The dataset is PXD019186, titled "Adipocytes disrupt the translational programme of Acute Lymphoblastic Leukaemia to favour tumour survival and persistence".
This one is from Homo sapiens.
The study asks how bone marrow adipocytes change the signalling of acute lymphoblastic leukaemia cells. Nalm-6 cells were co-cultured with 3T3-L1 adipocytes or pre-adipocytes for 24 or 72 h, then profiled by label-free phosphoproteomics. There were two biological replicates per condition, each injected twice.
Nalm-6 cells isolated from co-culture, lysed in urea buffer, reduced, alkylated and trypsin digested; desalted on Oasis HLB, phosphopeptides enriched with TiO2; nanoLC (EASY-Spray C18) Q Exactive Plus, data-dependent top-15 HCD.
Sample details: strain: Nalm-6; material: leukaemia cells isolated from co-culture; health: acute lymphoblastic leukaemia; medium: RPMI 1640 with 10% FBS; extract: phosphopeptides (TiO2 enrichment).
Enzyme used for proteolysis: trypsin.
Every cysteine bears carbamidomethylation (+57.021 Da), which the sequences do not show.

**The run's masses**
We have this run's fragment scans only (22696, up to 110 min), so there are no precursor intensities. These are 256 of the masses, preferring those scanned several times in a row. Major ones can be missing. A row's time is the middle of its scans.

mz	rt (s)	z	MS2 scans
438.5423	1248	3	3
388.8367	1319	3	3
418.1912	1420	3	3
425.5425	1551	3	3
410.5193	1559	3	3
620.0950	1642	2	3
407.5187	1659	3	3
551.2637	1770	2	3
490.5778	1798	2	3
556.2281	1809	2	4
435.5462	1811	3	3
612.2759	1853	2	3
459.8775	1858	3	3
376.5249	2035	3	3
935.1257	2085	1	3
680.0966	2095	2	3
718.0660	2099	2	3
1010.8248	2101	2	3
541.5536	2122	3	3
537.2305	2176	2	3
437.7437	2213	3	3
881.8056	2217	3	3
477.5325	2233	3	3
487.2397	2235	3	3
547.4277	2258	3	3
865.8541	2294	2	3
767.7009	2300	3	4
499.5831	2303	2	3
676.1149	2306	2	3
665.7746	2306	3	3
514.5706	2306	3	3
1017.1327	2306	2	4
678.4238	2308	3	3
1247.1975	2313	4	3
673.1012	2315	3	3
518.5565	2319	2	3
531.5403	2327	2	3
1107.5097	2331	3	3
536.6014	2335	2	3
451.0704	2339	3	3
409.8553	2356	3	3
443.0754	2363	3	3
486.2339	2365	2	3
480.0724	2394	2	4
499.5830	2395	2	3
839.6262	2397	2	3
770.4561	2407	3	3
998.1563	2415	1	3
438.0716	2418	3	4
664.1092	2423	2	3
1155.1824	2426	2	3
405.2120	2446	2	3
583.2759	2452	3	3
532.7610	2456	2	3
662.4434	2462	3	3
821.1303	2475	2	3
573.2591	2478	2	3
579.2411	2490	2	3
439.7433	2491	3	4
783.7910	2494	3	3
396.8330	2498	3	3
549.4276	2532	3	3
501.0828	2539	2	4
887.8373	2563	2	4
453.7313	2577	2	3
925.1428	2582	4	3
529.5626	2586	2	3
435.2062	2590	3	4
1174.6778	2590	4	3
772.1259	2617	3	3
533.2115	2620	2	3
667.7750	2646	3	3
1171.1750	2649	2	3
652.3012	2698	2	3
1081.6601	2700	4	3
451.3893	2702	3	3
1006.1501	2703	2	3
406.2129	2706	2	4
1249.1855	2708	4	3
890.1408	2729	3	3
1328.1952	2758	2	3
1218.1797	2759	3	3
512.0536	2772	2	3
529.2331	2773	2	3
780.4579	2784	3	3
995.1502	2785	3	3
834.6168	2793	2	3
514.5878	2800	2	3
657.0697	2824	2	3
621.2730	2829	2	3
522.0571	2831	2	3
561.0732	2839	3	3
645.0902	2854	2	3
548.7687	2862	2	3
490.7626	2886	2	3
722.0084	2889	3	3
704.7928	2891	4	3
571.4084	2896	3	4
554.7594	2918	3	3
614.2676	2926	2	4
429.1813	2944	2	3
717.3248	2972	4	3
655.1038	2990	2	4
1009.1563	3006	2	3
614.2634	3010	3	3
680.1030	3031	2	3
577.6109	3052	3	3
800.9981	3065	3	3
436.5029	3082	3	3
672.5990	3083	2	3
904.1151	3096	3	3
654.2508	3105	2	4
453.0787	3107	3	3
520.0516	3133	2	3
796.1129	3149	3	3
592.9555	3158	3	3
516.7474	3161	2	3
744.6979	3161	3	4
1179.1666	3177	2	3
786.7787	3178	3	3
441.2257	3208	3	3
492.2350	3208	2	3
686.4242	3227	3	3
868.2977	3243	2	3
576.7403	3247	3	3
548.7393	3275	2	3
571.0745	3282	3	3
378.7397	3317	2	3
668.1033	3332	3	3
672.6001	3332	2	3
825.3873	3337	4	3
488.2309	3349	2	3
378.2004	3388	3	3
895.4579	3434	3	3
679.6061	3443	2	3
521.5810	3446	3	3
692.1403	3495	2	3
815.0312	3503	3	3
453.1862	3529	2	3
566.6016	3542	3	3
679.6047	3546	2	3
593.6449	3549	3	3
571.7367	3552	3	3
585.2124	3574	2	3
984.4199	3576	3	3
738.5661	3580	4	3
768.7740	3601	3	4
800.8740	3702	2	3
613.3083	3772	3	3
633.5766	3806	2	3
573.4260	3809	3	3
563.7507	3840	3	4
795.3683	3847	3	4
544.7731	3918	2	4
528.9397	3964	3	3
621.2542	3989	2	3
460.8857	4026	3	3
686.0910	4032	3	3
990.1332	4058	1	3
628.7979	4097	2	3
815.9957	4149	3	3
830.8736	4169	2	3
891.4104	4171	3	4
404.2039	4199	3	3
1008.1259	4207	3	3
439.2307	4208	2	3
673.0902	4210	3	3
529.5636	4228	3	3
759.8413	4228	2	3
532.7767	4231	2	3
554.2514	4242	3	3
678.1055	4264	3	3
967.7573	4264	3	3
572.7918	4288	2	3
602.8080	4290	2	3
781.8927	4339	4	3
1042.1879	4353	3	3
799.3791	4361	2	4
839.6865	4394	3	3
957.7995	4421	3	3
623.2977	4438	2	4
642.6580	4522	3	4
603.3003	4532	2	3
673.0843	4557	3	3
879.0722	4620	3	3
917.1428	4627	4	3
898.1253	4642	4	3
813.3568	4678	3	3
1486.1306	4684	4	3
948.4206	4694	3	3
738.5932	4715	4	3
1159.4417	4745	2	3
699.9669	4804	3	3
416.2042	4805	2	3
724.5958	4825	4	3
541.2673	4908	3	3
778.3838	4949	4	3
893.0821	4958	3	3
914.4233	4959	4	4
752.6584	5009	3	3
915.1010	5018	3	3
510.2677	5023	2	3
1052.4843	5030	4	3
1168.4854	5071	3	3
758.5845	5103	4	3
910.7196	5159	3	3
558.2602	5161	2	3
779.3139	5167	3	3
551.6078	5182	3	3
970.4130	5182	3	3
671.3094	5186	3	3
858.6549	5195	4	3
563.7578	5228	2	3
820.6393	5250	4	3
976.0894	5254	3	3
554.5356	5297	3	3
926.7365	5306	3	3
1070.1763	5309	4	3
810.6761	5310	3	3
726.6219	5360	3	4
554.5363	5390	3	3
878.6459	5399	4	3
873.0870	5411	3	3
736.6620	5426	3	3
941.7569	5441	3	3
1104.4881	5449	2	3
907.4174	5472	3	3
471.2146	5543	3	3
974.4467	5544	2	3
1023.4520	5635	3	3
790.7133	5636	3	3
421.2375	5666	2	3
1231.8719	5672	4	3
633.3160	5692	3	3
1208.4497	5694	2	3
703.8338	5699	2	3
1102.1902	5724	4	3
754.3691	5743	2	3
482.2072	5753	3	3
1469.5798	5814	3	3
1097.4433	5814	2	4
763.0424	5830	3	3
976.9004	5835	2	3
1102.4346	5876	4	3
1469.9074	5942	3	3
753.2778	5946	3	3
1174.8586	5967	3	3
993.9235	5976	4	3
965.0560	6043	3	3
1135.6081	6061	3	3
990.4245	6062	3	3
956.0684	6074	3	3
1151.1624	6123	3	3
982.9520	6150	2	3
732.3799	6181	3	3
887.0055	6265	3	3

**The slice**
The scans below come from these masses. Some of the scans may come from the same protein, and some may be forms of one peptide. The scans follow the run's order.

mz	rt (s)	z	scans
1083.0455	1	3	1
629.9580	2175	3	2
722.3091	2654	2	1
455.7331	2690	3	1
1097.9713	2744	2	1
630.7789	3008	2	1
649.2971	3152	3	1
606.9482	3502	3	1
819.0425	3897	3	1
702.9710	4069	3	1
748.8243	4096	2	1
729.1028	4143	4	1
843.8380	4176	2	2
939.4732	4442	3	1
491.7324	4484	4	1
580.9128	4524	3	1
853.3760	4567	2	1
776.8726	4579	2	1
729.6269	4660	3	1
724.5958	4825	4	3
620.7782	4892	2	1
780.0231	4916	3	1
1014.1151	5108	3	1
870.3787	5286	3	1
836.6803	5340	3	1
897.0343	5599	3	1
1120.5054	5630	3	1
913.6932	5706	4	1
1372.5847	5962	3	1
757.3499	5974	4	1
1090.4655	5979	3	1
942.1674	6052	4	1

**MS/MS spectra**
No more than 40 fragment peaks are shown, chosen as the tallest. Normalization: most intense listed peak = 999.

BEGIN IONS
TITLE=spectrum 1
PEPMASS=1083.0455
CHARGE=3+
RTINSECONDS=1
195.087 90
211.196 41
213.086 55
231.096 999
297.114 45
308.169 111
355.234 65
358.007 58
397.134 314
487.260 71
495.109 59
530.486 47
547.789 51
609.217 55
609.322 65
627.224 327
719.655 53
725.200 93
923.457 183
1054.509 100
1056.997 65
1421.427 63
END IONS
Sequence: GHLTSLQDAMCETMEQQLS(+79.97)S(+79.97)DPDS(+79.97)DPD
Confidence in the match: very low, 25%
Not ruled out: GHLTSLQDAMCET(+79.97)MEQQLS(+79.97)SDPDS(+79.97)DPD (very low, 20%); GHLTSLQDAMCET(+79.97)MEQQLSS(+79.97)DPDS(+79.97)DPD (very low, 10%)
The site of the modification is ambiguous.
Peak annotations for the first candidate:
- 195.087: b2
- 213.086: y2-H2O
- 231.096: y2
- 308.169: b3
- 495.109: y4-H2O
- 627.224: y6-H3PO4
- 725.200: y6
- 923.457: b9

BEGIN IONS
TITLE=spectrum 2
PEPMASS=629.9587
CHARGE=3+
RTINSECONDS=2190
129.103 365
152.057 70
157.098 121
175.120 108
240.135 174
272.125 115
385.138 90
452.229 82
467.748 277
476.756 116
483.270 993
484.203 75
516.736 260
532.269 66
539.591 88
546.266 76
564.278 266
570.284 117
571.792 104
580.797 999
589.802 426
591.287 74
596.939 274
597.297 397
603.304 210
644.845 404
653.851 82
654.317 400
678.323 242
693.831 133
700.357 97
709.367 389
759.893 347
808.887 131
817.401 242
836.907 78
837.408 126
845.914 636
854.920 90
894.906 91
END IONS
Sequence: VGDTEKPEPERS(+79.97)PPNR
Confidence in the match: very high, 99%
Not ruled out: none in contention
Peak annotations:
- 129.103: a2
- 157.098: b2
- 175.120: y1
- 272.125: b3
- 467.748: y8-H3PO4++
- 483.270: y4
- 484.203: b5-H2O
- 516.736: y8++
- 532.269: y9-H3PO4++
- 539.591: y13+++
- 580.797: y10-H3PO4++
- 596.939: y15+++
- 597.297: precursor-H3PO4+++
- 644.845: y11-H3PO4++
- 654.317: b12-H3PO4++
- 693.831: y11++
- 709.367: y12-H3PO4++
- 759.893: y13-H3PO4++
- 808.887: y13++
- 817.401: y14-H3PO4++
- 845.914: y15-H3PO4++
- 894.906: y15++

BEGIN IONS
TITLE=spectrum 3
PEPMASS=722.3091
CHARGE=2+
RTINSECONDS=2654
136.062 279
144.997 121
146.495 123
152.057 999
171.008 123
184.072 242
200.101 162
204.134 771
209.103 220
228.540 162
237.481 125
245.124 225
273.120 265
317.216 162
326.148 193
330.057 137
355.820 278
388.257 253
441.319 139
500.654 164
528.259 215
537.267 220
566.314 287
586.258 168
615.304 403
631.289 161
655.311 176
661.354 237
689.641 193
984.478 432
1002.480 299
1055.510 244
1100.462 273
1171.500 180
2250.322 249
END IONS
Sequence: GSGAAGSS(+79.97)QTGDALGK
Confidence in the match: low, 45%
Not ruled out: GSGAAGS(+79.97)SQTGDALGK (low, 45%)
The site of the modification is ambiguous.
Peak annotations for the first candidate:
- 184.072: b3-H2O
- 204.134: y2
- 245.124: a4
- 273.120: b4
- 317.216: y3
- 326.148: b5-H2O
- 388.257: y4
- 537.267: y12-H3PO4++
- 586.258: y12++
- 661.354: y7
- 1002.480: y11-H3PO4
- 1100.462: y11
- 1171.500: y12

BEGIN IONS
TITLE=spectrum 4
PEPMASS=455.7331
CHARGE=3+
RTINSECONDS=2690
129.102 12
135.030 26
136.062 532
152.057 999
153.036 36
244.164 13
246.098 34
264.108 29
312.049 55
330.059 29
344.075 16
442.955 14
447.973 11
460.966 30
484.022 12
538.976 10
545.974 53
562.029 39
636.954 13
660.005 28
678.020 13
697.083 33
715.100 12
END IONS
Sequence: no reliable match

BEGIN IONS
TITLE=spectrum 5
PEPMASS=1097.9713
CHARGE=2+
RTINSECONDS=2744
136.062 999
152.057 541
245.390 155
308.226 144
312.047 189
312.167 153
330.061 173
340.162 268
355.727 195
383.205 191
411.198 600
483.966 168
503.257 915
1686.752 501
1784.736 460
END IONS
Sequence: GGPGAAPGGASPASSSSAASS(+79.97)PSSGR
Confidence in the match: very low, 35%
Not ruled out: GGPGAAPGGAS(+79.97)PASSSSAASSPSSGR (very low, 5%)
The site of the modification is ambiguous.
Peak annotations for the first candidate:
- 312.167: a5
- 340.162: b5
- 383.205: a6
- 411.198: b6
- 503.257: y5
- 1686.752: y20-H3PO4
- 1784.736: y20

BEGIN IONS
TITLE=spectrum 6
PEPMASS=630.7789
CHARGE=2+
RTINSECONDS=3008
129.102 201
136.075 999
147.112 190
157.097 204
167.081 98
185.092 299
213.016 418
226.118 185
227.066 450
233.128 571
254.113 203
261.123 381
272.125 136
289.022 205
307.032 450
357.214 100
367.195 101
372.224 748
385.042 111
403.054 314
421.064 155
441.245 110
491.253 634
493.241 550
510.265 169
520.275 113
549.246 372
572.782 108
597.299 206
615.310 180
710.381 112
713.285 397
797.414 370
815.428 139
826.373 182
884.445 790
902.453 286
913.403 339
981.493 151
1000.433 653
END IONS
Sequence: YPSSISSS(+79.97)PQK
Confidence in the match: high, 90%
Not ruled out: none in contention
Peak annotations:
- 129.102: y1-H2O
- 136.075: immonium Y
- 147.112: y1
- 157.097: int. PS-CO
- 167.081: int. PS-H2O
- 185.092: int. PS
- 226.118: int. PQ
- 233.128: a2
- 254.113: int. PSS-H2O
- 261.123: b2
- 272.125: int. PSS
- 372.224: y3
- 441.245: y4-H3PO4
- 549.246: y10++
- 615.310: y6-H3PO4
- 713.285: y6
- 815.428: y8-H3PO4
- 826.373: y7
- 902.453: y9-H3PO4
- 913.403: y8
- 1000.433: y9

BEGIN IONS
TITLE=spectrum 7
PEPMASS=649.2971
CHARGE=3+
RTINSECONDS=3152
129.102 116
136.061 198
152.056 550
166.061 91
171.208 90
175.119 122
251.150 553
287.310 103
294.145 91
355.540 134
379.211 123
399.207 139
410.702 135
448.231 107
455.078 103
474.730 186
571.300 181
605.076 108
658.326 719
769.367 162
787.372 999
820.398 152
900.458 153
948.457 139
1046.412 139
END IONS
Sequence: LHQLSGS(+79.97)DQLESTAHSR
Confidence in the match: low, 55%
Not ruled out: LHQLS(+79.97)GSDQLESTAHSR (low, 40%)
The site of the modification is ambiguous.
Peak annotations for the first candidate:
- 175.119: y1
- 251.150: b2
- 379.211: b3
- 399.207: y3
- 410.702: b8-H3PO4++
- 474.730: b9-H3PO4++
- 571.300: y5
- 658.326: y6
- 769.367: y7-H2O
- 787.372: y7
- 820.398: b8-H3PO4
- 900.458: y8
- 948.457: b9-H3PO4
- 1046.412: b9

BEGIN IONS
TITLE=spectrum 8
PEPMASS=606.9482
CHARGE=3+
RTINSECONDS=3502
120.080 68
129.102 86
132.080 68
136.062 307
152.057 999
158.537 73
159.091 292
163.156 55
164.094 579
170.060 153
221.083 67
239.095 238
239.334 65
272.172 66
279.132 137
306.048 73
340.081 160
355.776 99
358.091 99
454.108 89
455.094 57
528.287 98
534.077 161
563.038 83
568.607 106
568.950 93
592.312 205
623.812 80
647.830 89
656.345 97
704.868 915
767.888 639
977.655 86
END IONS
Sequence: WGS(+79.97)PQQRPPISENSR
Confidence in the match: high, 90%
Not ruled out: none in contention
Peak annotations:
- 159.091: immonium W
- 528.287: y9++
- 592.312: y10++
- 647.830: y11-NH3++
- 656.345: y11++
- 704.868: y12++
- 767.888: y14-H3PO4++

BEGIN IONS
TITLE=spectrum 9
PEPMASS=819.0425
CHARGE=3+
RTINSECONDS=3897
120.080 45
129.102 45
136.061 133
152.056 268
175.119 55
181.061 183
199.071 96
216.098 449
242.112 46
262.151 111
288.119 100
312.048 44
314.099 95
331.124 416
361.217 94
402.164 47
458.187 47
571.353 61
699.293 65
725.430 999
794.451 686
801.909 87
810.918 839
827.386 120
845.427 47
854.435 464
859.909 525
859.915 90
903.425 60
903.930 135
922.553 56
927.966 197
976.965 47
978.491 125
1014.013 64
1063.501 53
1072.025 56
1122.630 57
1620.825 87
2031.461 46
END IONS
Sequence: SQDATFSPGSEQAEKS(+79.97)PGPIVSR
Confidence in the match: very high, 99%
Not ruled out: none in contention
Peak annotations:
- 120.080: immonium F
- 175.119: y1
- 199.071: b2-NH3
- 216.098: b2
- 242.112: int. SPG
- 262.151: y2
- 288.119: int. DAT
- 314.099: b3-NH3
- 331.124: b3
- 361.217: y3
- 402.164: b4
- 458.187: int. EQAE
- 571.353: y5
- 725.430: y7
- 794.451: y8-H3PO4
- 810.918: y16-H3PO4++
- 854.435: y17-H3PO4++
- 859.909: y16++
- 903.425: y17++
- 922.553: y9-H3PO4
- 927.966: y18-H3PO4++
- 976.965: y18++
- 978.491: y19-H3PO4++
- 1014.013: y20-H3PO4++
- 1122.630: y11-H3PO4
- 1620.825: y16-H3PO4

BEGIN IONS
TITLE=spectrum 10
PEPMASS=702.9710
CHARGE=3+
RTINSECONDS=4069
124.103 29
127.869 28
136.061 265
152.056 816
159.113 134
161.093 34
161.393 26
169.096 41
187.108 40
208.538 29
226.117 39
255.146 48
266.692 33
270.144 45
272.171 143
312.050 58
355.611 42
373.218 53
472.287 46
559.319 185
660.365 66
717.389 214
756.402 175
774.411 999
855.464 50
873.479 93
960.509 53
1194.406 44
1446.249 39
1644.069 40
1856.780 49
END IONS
Sequence: TS(+79.97)STCSNESLSVGGTSVTPR
Confidence in the match: very low, 20%
Not ruled out: TSSTCSNES(+79.97)LSVGGTSVTPR (very low, 15%); T(+79.97)SSTCSNESLSVGGTSVTPR (very low, 15%); TSS(+79.97)TCSNESLSVGGTSVTPR (very low, 15%)
The site of the modification is ambiguous.
Peak annotations for the first candidate:
- 159.113: int. SV-CO
- 169.096: int. SV-H2O
- 187.108: int. SV
- 255.146: y2-NH3
- 272.171: y2
- 373.218: y3
- 472.287: y4
- 559.319: y5
- 660.365: y6
- 717.389: y7
- 756.402: y8-H2O
- 774.411: y8
- 855.464: y9-H2O
- 873.479: y9
- 960.509: y10

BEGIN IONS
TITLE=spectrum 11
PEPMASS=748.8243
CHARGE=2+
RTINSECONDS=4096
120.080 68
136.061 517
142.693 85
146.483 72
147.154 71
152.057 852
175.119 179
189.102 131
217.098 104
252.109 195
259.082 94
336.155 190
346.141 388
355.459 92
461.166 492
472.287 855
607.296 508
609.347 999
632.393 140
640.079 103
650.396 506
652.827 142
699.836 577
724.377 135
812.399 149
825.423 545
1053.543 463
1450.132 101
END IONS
Sequence: S(+79.97)FEDLTDHPVTR
Confidence in the match: very high, 99%
Not ruled out: none in contention
Peak annotations:
- 120.080: immonium F
- 175.119: y1
- 217.098: b2-H3PO4
- 346.141: b3-H3PO4
- 461.166: b4-H3PO4
- 472.287: y4
- 609.347: y5
- 699.836: precursor-H3PO4++
- 724.377: y6
- 825.423: y7
- 1053.543: y9

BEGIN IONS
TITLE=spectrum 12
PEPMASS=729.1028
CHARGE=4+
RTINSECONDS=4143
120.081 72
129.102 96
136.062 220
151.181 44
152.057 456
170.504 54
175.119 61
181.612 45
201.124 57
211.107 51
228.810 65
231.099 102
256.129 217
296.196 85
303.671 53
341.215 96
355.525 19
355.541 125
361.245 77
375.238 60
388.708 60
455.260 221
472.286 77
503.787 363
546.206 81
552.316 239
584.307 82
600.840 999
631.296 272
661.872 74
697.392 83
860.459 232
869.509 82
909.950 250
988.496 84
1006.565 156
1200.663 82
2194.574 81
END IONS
Sequence: S(+79.97)KGSLEITESQSADAEPPPPPKPDLSR
Confidence in the match: low, 50%
Not ruled out: SKGS(+79.97)LEITESQSADAEPPPPPKPDLSR (very low, 35%)
The site of the modification is ambiguous.
Peak annotations for the first candidate:
- 175.119: y1
- 201.124: int. SL
- 231.099: int. TE
- 375.238: y3
- 455.260: y8++
- 503.787: y9++
- 552.316: y10++
- 584.307: b6-H3PO4
- 600.840: y11++
- 697.392: b7-H3PO4
- 1006.565: y9
- 1200.663: y11

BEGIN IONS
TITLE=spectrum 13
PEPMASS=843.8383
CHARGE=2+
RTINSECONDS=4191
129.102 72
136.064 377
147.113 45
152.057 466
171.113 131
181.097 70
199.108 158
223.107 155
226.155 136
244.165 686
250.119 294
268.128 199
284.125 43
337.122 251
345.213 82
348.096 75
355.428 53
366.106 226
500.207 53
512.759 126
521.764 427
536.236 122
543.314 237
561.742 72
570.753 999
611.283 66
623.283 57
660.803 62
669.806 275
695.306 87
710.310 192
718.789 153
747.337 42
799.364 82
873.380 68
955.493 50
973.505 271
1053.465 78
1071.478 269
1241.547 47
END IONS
Sequence: YSPTS(+79.97)PTYS(+79.97)PTTPK
Confidence in the match: high, 85%
Not ruled out: YSPTS(+79.97)PTYSPT(+79.97)TPK (very low, 5%); YSPT(+79.97)SPTYS(+79.97)PTTPK (very low, 5%)
The site of the modification is ambiguous.
Peak annotations for the first candidate:
- 129.102: y1-H2O
- 147.113: y1
- 171.113: int. PT-CO
- 181.097: int. PT-H2O
- 199.108: int. PT
- 223.107: a2
- 226.155: y2-H2O
- 244.165: y2
- 345.213: y3
- 348.096: int. PTS(+79.97)-H2O
- 366.106: int. PTS(+79.97)
- 536.236: y9++
- 543.314: y5
- 570.753: y10-H3PO4++
- 669.806: y12-H3PO4++
- 710.310: y6
- 718.789: y12++
- 873.380: y7
- 973.505: y9-H3PO4
- 1053.465: y9-H2O
- 1071.478: y9
- 1241.547: y11-H3PO4

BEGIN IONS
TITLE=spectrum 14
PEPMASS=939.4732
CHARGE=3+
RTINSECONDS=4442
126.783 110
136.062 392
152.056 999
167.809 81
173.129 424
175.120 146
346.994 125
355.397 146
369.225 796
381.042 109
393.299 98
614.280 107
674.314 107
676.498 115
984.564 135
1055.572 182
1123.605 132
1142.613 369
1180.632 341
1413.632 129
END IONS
Sequence: TVSSPPTS(+79.97)PRPGSAATVSASTSNIIPPR at M+1
Confidence in the match: very low, 30%
Not ruled out: TVSSPPTSPRPGS(+79.97)AATVSASTSNIIPPR at M+1 (very low, 10%); TVSS(+79.97)PPTSPRPGSAATVSASTSNIIPPR at M+1 (very low, 10%); TVSSPPT(+79.97)SPRPGSAATVSASTSNIIPPR at M+1 (very low, 5%)
The site of the modification is ambiguous.
Peak annotations for the first candidate:
- 173.129: a2
- 175.120: y1
- 369.225: y3
- 614.280: b12-NH3++
- 984.564: y9
- 1055.572: y10
- 1123.605: y23-H3PO4++
- 1142.613: y11

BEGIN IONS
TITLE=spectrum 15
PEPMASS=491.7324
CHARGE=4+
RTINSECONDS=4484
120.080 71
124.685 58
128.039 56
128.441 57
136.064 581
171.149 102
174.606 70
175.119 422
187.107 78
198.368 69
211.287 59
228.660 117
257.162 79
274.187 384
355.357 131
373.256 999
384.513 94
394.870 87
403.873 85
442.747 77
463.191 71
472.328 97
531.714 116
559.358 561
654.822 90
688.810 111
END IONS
Sequence: Y(+79.97)LAKT(+79.97)GET(+79.97)FVKLVVR
Confidence in the match: low, 50%
Not ruled out: none in contention
Peak annotations:
- 120.080: immonium F
- 175.119: y1
- 257.162: y2-NH3
- 274.187: y2
- 373.256: y3

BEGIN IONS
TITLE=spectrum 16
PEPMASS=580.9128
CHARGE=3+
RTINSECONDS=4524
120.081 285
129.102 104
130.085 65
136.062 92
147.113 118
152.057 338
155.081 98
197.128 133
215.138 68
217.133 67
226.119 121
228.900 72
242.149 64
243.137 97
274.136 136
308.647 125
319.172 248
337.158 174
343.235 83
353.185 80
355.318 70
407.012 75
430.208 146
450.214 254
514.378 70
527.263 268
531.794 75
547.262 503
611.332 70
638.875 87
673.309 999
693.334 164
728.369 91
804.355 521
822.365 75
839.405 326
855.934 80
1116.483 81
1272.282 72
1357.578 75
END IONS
Sequence: FPQGPPSQMGS(+79.97)PMGSR
Confidence in the match: very high, 99%
Not ruled out: none in contention
Peak annotations:
- 120.081: immonium F
- 155.081: int. GP
- 217.133: a2
- 226.119: int. PQ
- 274.136: y5++
- 308.647: y6-H3PO4++
- 319.172: y3
- 337.158: y7-H3PO4++
- 430.208: b4
- 450.214: y4
- 527.263: b5
- 547.262: y5
- 673.309: y7-H3PO4
- 693.334: b7-H2O
- 804.355: y8-H3PO4
- 839.405: b8
- 1116.483: y11-H3PO4

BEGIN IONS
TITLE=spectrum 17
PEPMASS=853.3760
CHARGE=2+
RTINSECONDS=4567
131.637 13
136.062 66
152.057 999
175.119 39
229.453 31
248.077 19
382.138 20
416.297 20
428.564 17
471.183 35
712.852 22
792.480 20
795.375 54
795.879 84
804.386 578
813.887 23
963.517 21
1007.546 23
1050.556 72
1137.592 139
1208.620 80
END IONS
Sequence: unassigned

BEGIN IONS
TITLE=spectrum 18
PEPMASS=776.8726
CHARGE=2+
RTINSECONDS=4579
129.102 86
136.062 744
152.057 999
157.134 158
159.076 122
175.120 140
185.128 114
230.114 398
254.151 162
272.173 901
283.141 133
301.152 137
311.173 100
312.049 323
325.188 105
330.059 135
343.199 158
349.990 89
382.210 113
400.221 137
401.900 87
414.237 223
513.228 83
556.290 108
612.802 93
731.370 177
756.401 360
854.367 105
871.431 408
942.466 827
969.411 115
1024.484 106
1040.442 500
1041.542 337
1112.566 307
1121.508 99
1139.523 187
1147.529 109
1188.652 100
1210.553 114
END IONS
Sequence: ALSAAVADSLTNS(+79.97)PR
Confidence in the match: high, 90%
Not ruled out: ALSAAVADSLT(+79.97)NSPR (very low, 10%)
The site of the modification is ambiguous.
Peak annotations for the first candidate:
- 157.134: a2
- 159.076: int. SA
- 175.120: y1
- 185.128: b2
- 230.114: int. SAA
- 254.151: b3-H2O
- 272.173: y2
- 325.188: b4-H2O
- 343.199: b4
- 414.237: b5
- 556.290: y5-H3PO4
- 756.401: y7-H3PO4
- 871.431: y8-H3PO4
- 942.466: y9-H3PO4
- 969.411: y8
- 1040.442: y9
- 1041.542: y10-H3PO4
- 1112.566: y11-H3PO4
- 1121.508: y10-H2O
- 1139.523: y10
- 1210.553: y11

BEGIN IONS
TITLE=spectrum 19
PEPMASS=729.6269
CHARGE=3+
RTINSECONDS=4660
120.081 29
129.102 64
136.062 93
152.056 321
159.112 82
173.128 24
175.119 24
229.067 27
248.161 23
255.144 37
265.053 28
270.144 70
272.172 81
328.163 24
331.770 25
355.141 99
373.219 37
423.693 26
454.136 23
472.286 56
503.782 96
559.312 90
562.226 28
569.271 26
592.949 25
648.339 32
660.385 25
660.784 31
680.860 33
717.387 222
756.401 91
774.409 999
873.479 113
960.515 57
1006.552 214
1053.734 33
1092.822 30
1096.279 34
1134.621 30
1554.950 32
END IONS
Sequence: TS(+79.97)STCSNES(+79.97)LSVGGTSVTPR
Confidence in the match: very low, 10%
Not ruled out: TSS(+79.97)TCSNES(+79.97)LSVGGTSVTPR (very low, 10%); TS(+79.97)STCS(+79.97)NESLSVGGTSVTPR (very low, 10%); TSS(+79.97)TCS(+79.97)NESLSVGGTSVTPR (very low, 5%)
The site of the modification is ambiguous.
Peak annotations for the first candidate:
- 175.119: y1
- 255.144: y2-NH3
- 272.172: y2
- 373.219: y3
- 472.286: y4
- 717.387: y7
- 756.401: y8-H2O
- 774.409: y8
- 873.479: y9
- 960.515: y10

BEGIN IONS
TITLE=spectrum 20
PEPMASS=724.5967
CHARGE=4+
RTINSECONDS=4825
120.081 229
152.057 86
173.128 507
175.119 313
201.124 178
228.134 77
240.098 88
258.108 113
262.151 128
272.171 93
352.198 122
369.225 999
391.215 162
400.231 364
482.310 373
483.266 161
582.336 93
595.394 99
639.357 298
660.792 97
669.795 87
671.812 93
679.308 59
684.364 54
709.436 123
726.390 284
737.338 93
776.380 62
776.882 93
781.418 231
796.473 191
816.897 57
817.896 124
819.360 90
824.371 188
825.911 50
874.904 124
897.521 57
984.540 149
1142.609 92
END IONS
Sequence: TVSS(+79.97)PPTS(+79.97)PRPGSAATVSASTSNIIPPR
Confidence in the match: very low, 20%
Not ruled out: TVSS(+79.97)PPTSPRPGSAAT(+79.97)VSASTSNIIPPR (very low, 10%); TVSS(+79.97)PPTSPRPGS(+79.97)AATVSASTSNIIPPR (very low, 10%); TVS(+79.97)S(+79.97)PPTSPRPGSAATVSASTSNIIPPR (very low, 10%)
The site of the modification is ambiguous.
Peak annotations for the first candidate:
- 173.128: a2
- 175.119: y1
- 201.124: b2
- 228.134: int. NI
- 272.171: y2
- 352.198: y3-NH3
- 369.225: y3
- 482.310: y4
- 595.394: y5
- 709.436: y6
- 796.473: y7
- 897.521: y8
- 984.540: y9
- 1142.609: y11

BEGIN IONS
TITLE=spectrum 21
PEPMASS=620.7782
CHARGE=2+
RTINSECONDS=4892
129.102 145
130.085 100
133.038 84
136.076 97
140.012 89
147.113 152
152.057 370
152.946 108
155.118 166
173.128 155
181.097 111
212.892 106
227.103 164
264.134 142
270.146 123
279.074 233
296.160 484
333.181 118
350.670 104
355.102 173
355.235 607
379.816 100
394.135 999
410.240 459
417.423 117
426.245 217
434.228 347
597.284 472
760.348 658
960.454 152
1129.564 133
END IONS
Sequence: S(+79.97)ISLYYTGEK
Confidence in the match: high, 95%
Not ruled out: none in contention
Peak annotations:
- 129.102: y1-H2O
- 130.085: y1-NH3
- 136.076: immonium Y
- 140.012: a1
- 147.113: y1
- 270.146: b3-H3PO4
- 333.181: y3
- 434.228: y4
- 597.284: y5
- 760.348: y6
- 960.454: y8

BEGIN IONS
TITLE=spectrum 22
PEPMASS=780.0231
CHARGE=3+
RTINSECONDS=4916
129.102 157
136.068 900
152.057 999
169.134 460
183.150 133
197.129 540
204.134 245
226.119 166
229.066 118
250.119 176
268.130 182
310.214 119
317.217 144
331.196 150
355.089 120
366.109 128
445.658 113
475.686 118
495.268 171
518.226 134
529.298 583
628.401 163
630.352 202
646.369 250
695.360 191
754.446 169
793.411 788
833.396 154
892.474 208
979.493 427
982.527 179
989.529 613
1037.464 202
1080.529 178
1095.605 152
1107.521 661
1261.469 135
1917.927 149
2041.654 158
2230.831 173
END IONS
Sequence: YSPTSPTYS(+79.97)PTSPVYTPTSPK
Confidence in the match: very low, 25%
Not ruled out: YSPTS(+79.97)PTYSPTSPVYTPTSPK (very low, 20%); YSPTSPTYSPTS(+79.97)PVYTPTSPK (very low, 15%); YS(+79.97)PTSPTYSPTSPVYTPTSPK (very low, 15%)
The site of the modification is ambiguous.
Peak annotations for the first candidate:
- 129.102: y1-H2O
- 331.196: y3
- 366.109: int. S(+79.97)PT
- 495.268: y9++
- 518.226: b5-H2O
- 529.298: y5
- 630.352: y6
- 793.411: y7
- 892.474: y8
- 989.529: y9

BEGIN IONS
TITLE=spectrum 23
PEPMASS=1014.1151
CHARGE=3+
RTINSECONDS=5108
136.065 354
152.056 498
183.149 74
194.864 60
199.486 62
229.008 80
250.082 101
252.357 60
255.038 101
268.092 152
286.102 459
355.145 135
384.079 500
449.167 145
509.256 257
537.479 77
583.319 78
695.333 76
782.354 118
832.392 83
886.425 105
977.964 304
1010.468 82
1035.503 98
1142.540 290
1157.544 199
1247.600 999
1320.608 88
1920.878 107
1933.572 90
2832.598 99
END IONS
Sequence: SS(+79.97)EYPISQNPEGLSADKFEVSADSSTSK
Confidence in the match: low, 55%
Not ruled out: S(+79.97)SEYPISQNPEGLSADKFEVSADSSTSK (very low, 35%)
The site of the modification is ambiguous.
Peak annotations for the first candidate:
- 255.038: b2
- 286.102: b3-H3PO4
- 384.079: b3
- 449.167: b4-H3PO4
- 509.256: y5
- 695.333: y7
- 782.354: y8
- 886.425: y25+++
- 977.964: y19++
- 1010.468: y10
- 1142.540: y22++
- 1157.544: y11
- 1247.600: y24++
- 1320.608: y25-NH3++

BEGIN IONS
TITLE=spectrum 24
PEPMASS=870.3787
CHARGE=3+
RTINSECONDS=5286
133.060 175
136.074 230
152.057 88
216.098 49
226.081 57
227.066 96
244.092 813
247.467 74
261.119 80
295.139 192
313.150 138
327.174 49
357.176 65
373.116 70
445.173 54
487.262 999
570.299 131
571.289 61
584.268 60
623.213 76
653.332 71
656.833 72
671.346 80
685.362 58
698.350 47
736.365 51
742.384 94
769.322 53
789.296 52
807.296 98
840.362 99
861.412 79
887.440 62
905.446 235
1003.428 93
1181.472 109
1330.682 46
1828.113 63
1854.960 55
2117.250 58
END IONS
Sequence: DQLPDCYSTTPGGTLYATT(+79.97)PGGTR
Confidence in the match: high, 90%
Not ruled out: none in contention
Peak annotations:
- 136.074: immonium Y
- 216.098: a2
- 226.081: b2-H2O
- 227.066: b2-NH3
- 244.092: b2
- 313.150: int. TPGG
- 357.176: b3
- 373.116: int. PDC
- 487.262: y5
- 570.299: y6-H3PO4
- 623.213: int. PDCYS
- 671.346: y7-H3PO4
- 742.384: y8-H3PO4
- 769.322: y7
- 840.362: y8
- 905.446: y9-H3PO4
- 1003.428: y9
- 1181.472: b10
- 1330.682: y14-H3PO4

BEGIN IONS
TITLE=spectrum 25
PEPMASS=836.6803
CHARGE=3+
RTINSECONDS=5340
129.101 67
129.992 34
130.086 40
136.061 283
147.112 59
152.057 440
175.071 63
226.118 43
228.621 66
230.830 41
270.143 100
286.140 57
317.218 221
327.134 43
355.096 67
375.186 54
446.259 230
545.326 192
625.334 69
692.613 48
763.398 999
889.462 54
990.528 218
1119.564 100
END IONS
Sequence: SSLSNCNSDS(+79.97)EQENISMVEGLK
Confidence in the match: low, 40%
Not ruled out: SSLSNCNS(+79.97)DSEQENISMVEGLK (low, 40%); SSLS(+79.97)NCNSDSEQENISMVEGLK (very low, 5%)
The site of the modification is ambiguous.
Peak annotations for the first candidate:
- 129.101: y1-H2O
- 130.086: y1-NH3
- 147.112: y1
- 175.071: b2
- 270.143: b3-H2O
- 286.140: int. VEG
- 317.218: y3
- 375.186: b4
- 446.259: y4
- 545.326: y5
- 763.398: y7
- 990.528: y9
- 1119.564: y10

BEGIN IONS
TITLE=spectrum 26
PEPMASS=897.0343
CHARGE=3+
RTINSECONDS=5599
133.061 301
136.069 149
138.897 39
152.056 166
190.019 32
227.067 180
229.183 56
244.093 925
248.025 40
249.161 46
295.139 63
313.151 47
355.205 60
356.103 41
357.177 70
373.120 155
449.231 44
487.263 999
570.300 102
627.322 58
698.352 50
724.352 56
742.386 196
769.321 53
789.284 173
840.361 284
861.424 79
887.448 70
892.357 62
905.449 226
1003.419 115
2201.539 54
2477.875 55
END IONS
Relative to scan 24, this peptide measures about 79.97 Da heavier. Recurring here: scan 24's b2, b3, y5, y7, y8 and y9.
Sequence: DQLPDCYSTT(+79.97)PGGTLYATT(+79.97)PGGTR
Confidence in the match: low, 50%
Not ruled out: DQLPDCYS(+79.97)TTPGGTLYATT(+79.97)PGGTR (very low, 10%); DQLPDCYST(+79.97)TPGGTLYATT(+79.97)PGGTR (very low, 10%); DQLPDCYSTTPGGT(+79.97)LYATT(+79.97)PGGTR (very low, 10%)
The site of the modification is ambiguous.
Peak annotations for the first candidate:
- 227.067: b2-NH3
- 244.093: b2
- 313.151: int. PGGT
- 357.177: b3
- 373.120: int. PDC
- 487.263: y5
- 570.300: y6-H3PO4
- 742.386: y8-H3PO4
- 769.321: y7
- 840.361: y8
- 892.357: b7
- 905.449: y9-H3PO4
- 1003.419: y9

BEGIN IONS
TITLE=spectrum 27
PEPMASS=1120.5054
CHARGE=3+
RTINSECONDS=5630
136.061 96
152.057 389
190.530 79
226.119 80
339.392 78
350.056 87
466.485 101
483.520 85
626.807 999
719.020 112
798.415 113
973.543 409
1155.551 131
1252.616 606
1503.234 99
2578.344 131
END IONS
Sequence: T(+79.97)PPRDLPTIPGVTS(+79.97)PSSDEPPMEASQSHLR
Confidence in the match: very low, 25%
Not ruled out: T(+79.97)PPRDLPTIPGVTSPSS(+79.97)DEPPMEASQSHLR (very low, 10%); T(+79.97)PPRDLPTIPGVTSPS(+79.97)SDEPPMEASQSHLR (very low, 10%)
The site of the modification is ambiguous.
Peak annotations for the first candidate:
- 626.807: y11++
- 798.415: y7
- 973.543: b9-H3PO4
- 1155.551: y10
- 1252.616: y11

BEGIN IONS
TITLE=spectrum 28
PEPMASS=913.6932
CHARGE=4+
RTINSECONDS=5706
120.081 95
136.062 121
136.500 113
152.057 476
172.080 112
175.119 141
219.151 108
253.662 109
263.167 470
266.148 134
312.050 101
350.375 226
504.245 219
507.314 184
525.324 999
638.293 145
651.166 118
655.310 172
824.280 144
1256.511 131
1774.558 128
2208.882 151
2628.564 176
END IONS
Sequence: KQDAET(+79.97)PPPPDPPAPETLLAPPPLPST(+79.97)PDPPRR
Confidence in the match: very low, 35%
Not ruled out: KQDAET(+79.97)PPPPDPPAPETLLAPPPLPS(+79.97)TPDPPRR (very low, 15%); KQDAET(+79.97)PPPPDPPAPET(+79.97)LLAPPPLPSTPDPPRR (very low, 5%)
The site of the modification is ambiguous.
Peak annotations for the first candidate:
- 120.081: b2-H2O++
- 175.119: y1
- 263.167: y4++
- 266.148: int. PPA
- 504.245: int. PPPPD
- 507.314: y4-H2O
- 525.324: y4
- 655.310: b6-H3PO4
- 1256.511: b11

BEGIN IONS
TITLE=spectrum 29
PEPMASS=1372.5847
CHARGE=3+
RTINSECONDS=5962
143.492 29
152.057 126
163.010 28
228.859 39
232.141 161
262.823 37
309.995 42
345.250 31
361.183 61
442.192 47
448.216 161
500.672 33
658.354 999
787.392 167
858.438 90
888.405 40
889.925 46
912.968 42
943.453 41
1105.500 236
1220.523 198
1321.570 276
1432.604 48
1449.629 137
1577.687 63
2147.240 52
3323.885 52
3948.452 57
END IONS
Sequence: NLS(+79.97)PSQEEAGLEDGVSGEISDTELEQTDSCAEPLSEGR
Confidence in the match: low, 55%
Not ruled out: NLSPS(+79.97)QEEAGLEDGVSGEISDTELEQTDSCAEPLSEGR (very low, 10%); NLSPSQEEAGLEDGVSGEIS(+79.97)DTELEQTDSCAEPLSEGR (very low, 10%); NLSPSQEEAGLEDGVS(+79.97)GEISDTELEQTDSCAEPLSEGR (very low, 10%)
The site of the modification is ambiguous.
Peak annotations for the first candidate:
- 232.141: y2
- 361.183: y3
- 442.192: int. PSQE
- 448.216: y4
- 658.354: y6
- 787.392: y7
- 858.438: y8
- 1105.500: y10
- 1220.523: y11
- 1321.570: y12
- 1432.604: y13-NH3
- 1449.629: y13

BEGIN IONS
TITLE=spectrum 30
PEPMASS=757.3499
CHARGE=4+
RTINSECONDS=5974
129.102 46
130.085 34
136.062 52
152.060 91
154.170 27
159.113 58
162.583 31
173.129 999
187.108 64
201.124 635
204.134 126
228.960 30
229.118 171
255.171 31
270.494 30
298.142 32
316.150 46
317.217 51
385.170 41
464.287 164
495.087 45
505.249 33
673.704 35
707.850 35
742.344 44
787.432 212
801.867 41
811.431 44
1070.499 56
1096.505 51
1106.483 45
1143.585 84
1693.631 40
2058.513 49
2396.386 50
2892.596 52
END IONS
Sequence: SLVESVSSS(+79.97)PNKESNEEEQVWHFLGK
Confidence in the match: moderate, 70%
Not ruled out: SLVES(+79.97)VSSSPNKESNEEEQVWHFLGK (very low, 5%); SLVESVSSSPNKES(+79.97)NEEEQVWHFLGK (very low, 5%)
The site of the modification is ambiguous.
Peak annotations for the first candidate:
- 129.102: y1-H2O
- 130.085: y1-NH3
- 159.113: y3++
- 173.129: a2
- 187.108: y2-NH3
- 201.124: b2
- 204.134: y2
- 229.118: int. VE
- 298.142: int. VES-H2O
- 316.150: int. VES
- 317.217: y3
- 464.287: y4
- 787.432: y6
- 1070.499: y18-H3PO4++
- 1143.585: y9

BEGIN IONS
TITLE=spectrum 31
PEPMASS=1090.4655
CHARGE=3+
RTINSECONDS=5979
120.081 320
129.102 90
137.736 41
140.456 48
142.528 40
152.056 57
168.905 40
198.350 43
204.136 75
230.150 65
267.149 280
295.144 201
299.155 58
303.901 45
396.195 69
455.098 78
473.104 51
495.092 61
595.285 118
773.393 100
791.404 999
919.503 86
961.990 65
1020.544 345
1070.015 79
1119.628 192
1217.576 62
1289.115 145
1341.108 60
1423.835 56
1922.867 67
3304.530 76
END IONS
Sequence: none found

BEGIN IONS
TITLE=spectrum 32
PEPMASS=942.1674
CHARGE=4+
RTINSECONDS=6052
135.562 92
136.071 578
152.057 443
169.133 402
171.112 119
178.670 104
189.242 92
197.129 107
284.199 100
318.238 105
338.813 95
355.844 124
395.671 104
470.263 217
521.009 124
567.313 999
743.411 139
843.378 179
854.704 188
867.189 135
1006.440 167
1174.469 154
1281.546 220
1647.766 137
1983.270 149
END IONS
Sequence: GLLEDEADYVVPVEDNDENYIHPTESSS(+79.97)PPPEK at M+1
Confidence in the match: very low, 25%
Not ruled out: GLLEDEADYVVPVEDNDENY(+79.97)IHPTESSSPPPEK at M+1 (very low, 15%); GLLEDEADYVVPVEDNDENYIHPTES(+79.97)SSPPPEK at M+1 (very low, 10%); GLLEDEADYVVPVEDNDENYIHPTESS(+79.97)SPPPEK at M+1 (very low, 5%)
The site of the modification is ambiguous.
Peak annotations for the first candidate:
- 171.112: b2
- 284.199: b3
- 470.263: y4
- 567.313: y5
- 843.378: b8
- 1006.440: b9
- 1174.469: y20-NH3++

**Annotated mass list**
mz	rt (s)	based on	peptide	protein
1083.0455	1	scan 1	GHLTSLQDAMCETMEQQLS(+79.97)S(+79.97)DPDS(+79.97)DPD (only a guess)	RIC8A, if the peptide is right
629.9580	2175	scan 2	VGDTEKPEPERS(+79.97)PPNR	C9orf78
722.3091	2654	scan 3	GSGAAGSS(+79.97)QTGDALGK (site uncertain)	TCF4
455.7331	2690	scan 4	unassigned	-
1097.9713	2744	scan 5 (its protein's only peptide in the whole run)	GGPGAAPGGASPASSSSAASS(+79.97)PSSGR (only a guess)	KLF16, if the peptide is right (rests on one peptide)
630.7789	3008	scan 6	YPSSISSS(+79.97)PQK	UBAP2L
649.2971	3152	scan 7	LHQLSGS(+79.97)DQLESTAHSR (site uncertain)	SPAG9
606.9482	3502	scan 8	WGS(+79.97)PQQRPPISENSR	GAB2
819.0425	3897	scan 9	SQDATFSPGSEQAEKS(+79.97)PGPIVSR	ZC3HC1
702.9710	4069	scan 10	TS(+79.97)STCSNESLSVGGTSVTPR (only a guess)	TBC1D4, if the peptide is right
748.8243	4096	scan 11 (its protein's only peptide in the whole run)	S(+79.97)FEDLTDHPVTR	ADAM17 (rests on one peptide)
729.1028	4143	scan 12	S(+79.97)KGSLEITESQSADAEPPPPPKPDLSR (site uncertain)	ZDHHC5
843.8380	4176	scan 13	YSPTS(+79.97)PTYS(+79.97)PTTPK (site uncertain)	POLR2A
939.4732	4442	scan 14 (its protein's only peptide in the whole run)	TVSSPPTS(+79.97)PRPGSAATVSASTSNIIPPR at M+1 (only a guess)	SRP72, if the peptide is right (rests on one peptide)
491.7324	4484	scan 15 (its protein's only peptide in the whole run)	Y(+79.97)LAKT(+79.97)GET(+79.97)FVKLVVR (uncertain)	DOCK1, if the peptide is right (rests on one peptide)
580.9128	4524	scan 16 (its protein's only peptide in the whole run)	FPQGPPSQMGS(+79.97)PMGSR	PSPC1 (rests on one peptide)
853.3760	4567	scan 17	unassigned	-
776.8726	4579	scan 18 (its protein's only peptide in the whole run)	ALSAAVADSLTNS(+79.97)PR (site uncertain)	GSE1 (rests on one peptide)
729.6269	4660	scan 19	TS(+79.97)STCSNES(+79.97)LSVGGTSVTPR (only a guess)	TBC1D4, if the peptide is right
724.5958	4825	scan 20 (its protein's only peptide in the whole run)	TVSS(+79.97)PPTS(+79.97)PRPGSAATVSASTSNIIPPR (only a guess)	SRP72, if the peptide is right (rests on one peptide)
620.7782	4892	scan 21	S(+79.97)ISLYYTGEK	NCL
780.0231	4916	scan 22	YSPTSPTYS(+79.97)PTSPVYTPTSPK (only a guess)	POLR2A, if the peptide is right
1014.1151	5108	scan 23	SS(+79.97)EYPISQNPEGLSADKFEVSADSSTSK (site uncertain)	BRCA1
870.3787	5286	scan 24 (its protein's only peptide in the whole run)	DQLPDCYSTTPGGTLYATT(+79.97)PGGTR	EIF4EBP3 (rests on one peptide)
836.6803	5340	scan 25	SSLSNCNSDS(+79.97)EQENISMVEGLK (site uncertain)	SHCBP1
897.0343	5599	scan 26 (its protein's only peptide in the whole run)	DQLPDCYSTT(+79.97)PGGTLYATT(+79.97)PGGTR (site uncertain)	EIF4EBP3 (rests on one peptide)
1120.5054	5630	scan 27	T(+79.97)PPRDLPTIPGVTS(+79.97)PSSDEPPMEASQSHLR (only a guess)	EIF4EBP1, if the peptide is right
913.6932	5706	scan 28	KQDAET(+79.97)PPPPDPPAPETLLAPPPLPST(+79.97)PDPPRR (only a guess)	PROSER2, if the peptide is right
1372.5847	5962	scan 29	NLS(+79.97)PSQEEAGLEDGVSGEISDTELEQTDSCAEPLSEGR (site uncertain)	PARN
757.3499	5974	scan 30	SLVESVSSS(+79.97)PNKESNEEEQVWHFLGK (uncertain)	PPA2, if the peptide is right
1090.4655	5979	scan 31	unassigned	-
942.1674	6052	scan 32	GLLEDEADYVVPVEDNDENYIHPTESSS(+79.97)PPPEK at M+1 (only a guess)	BLNK, if the peptide is right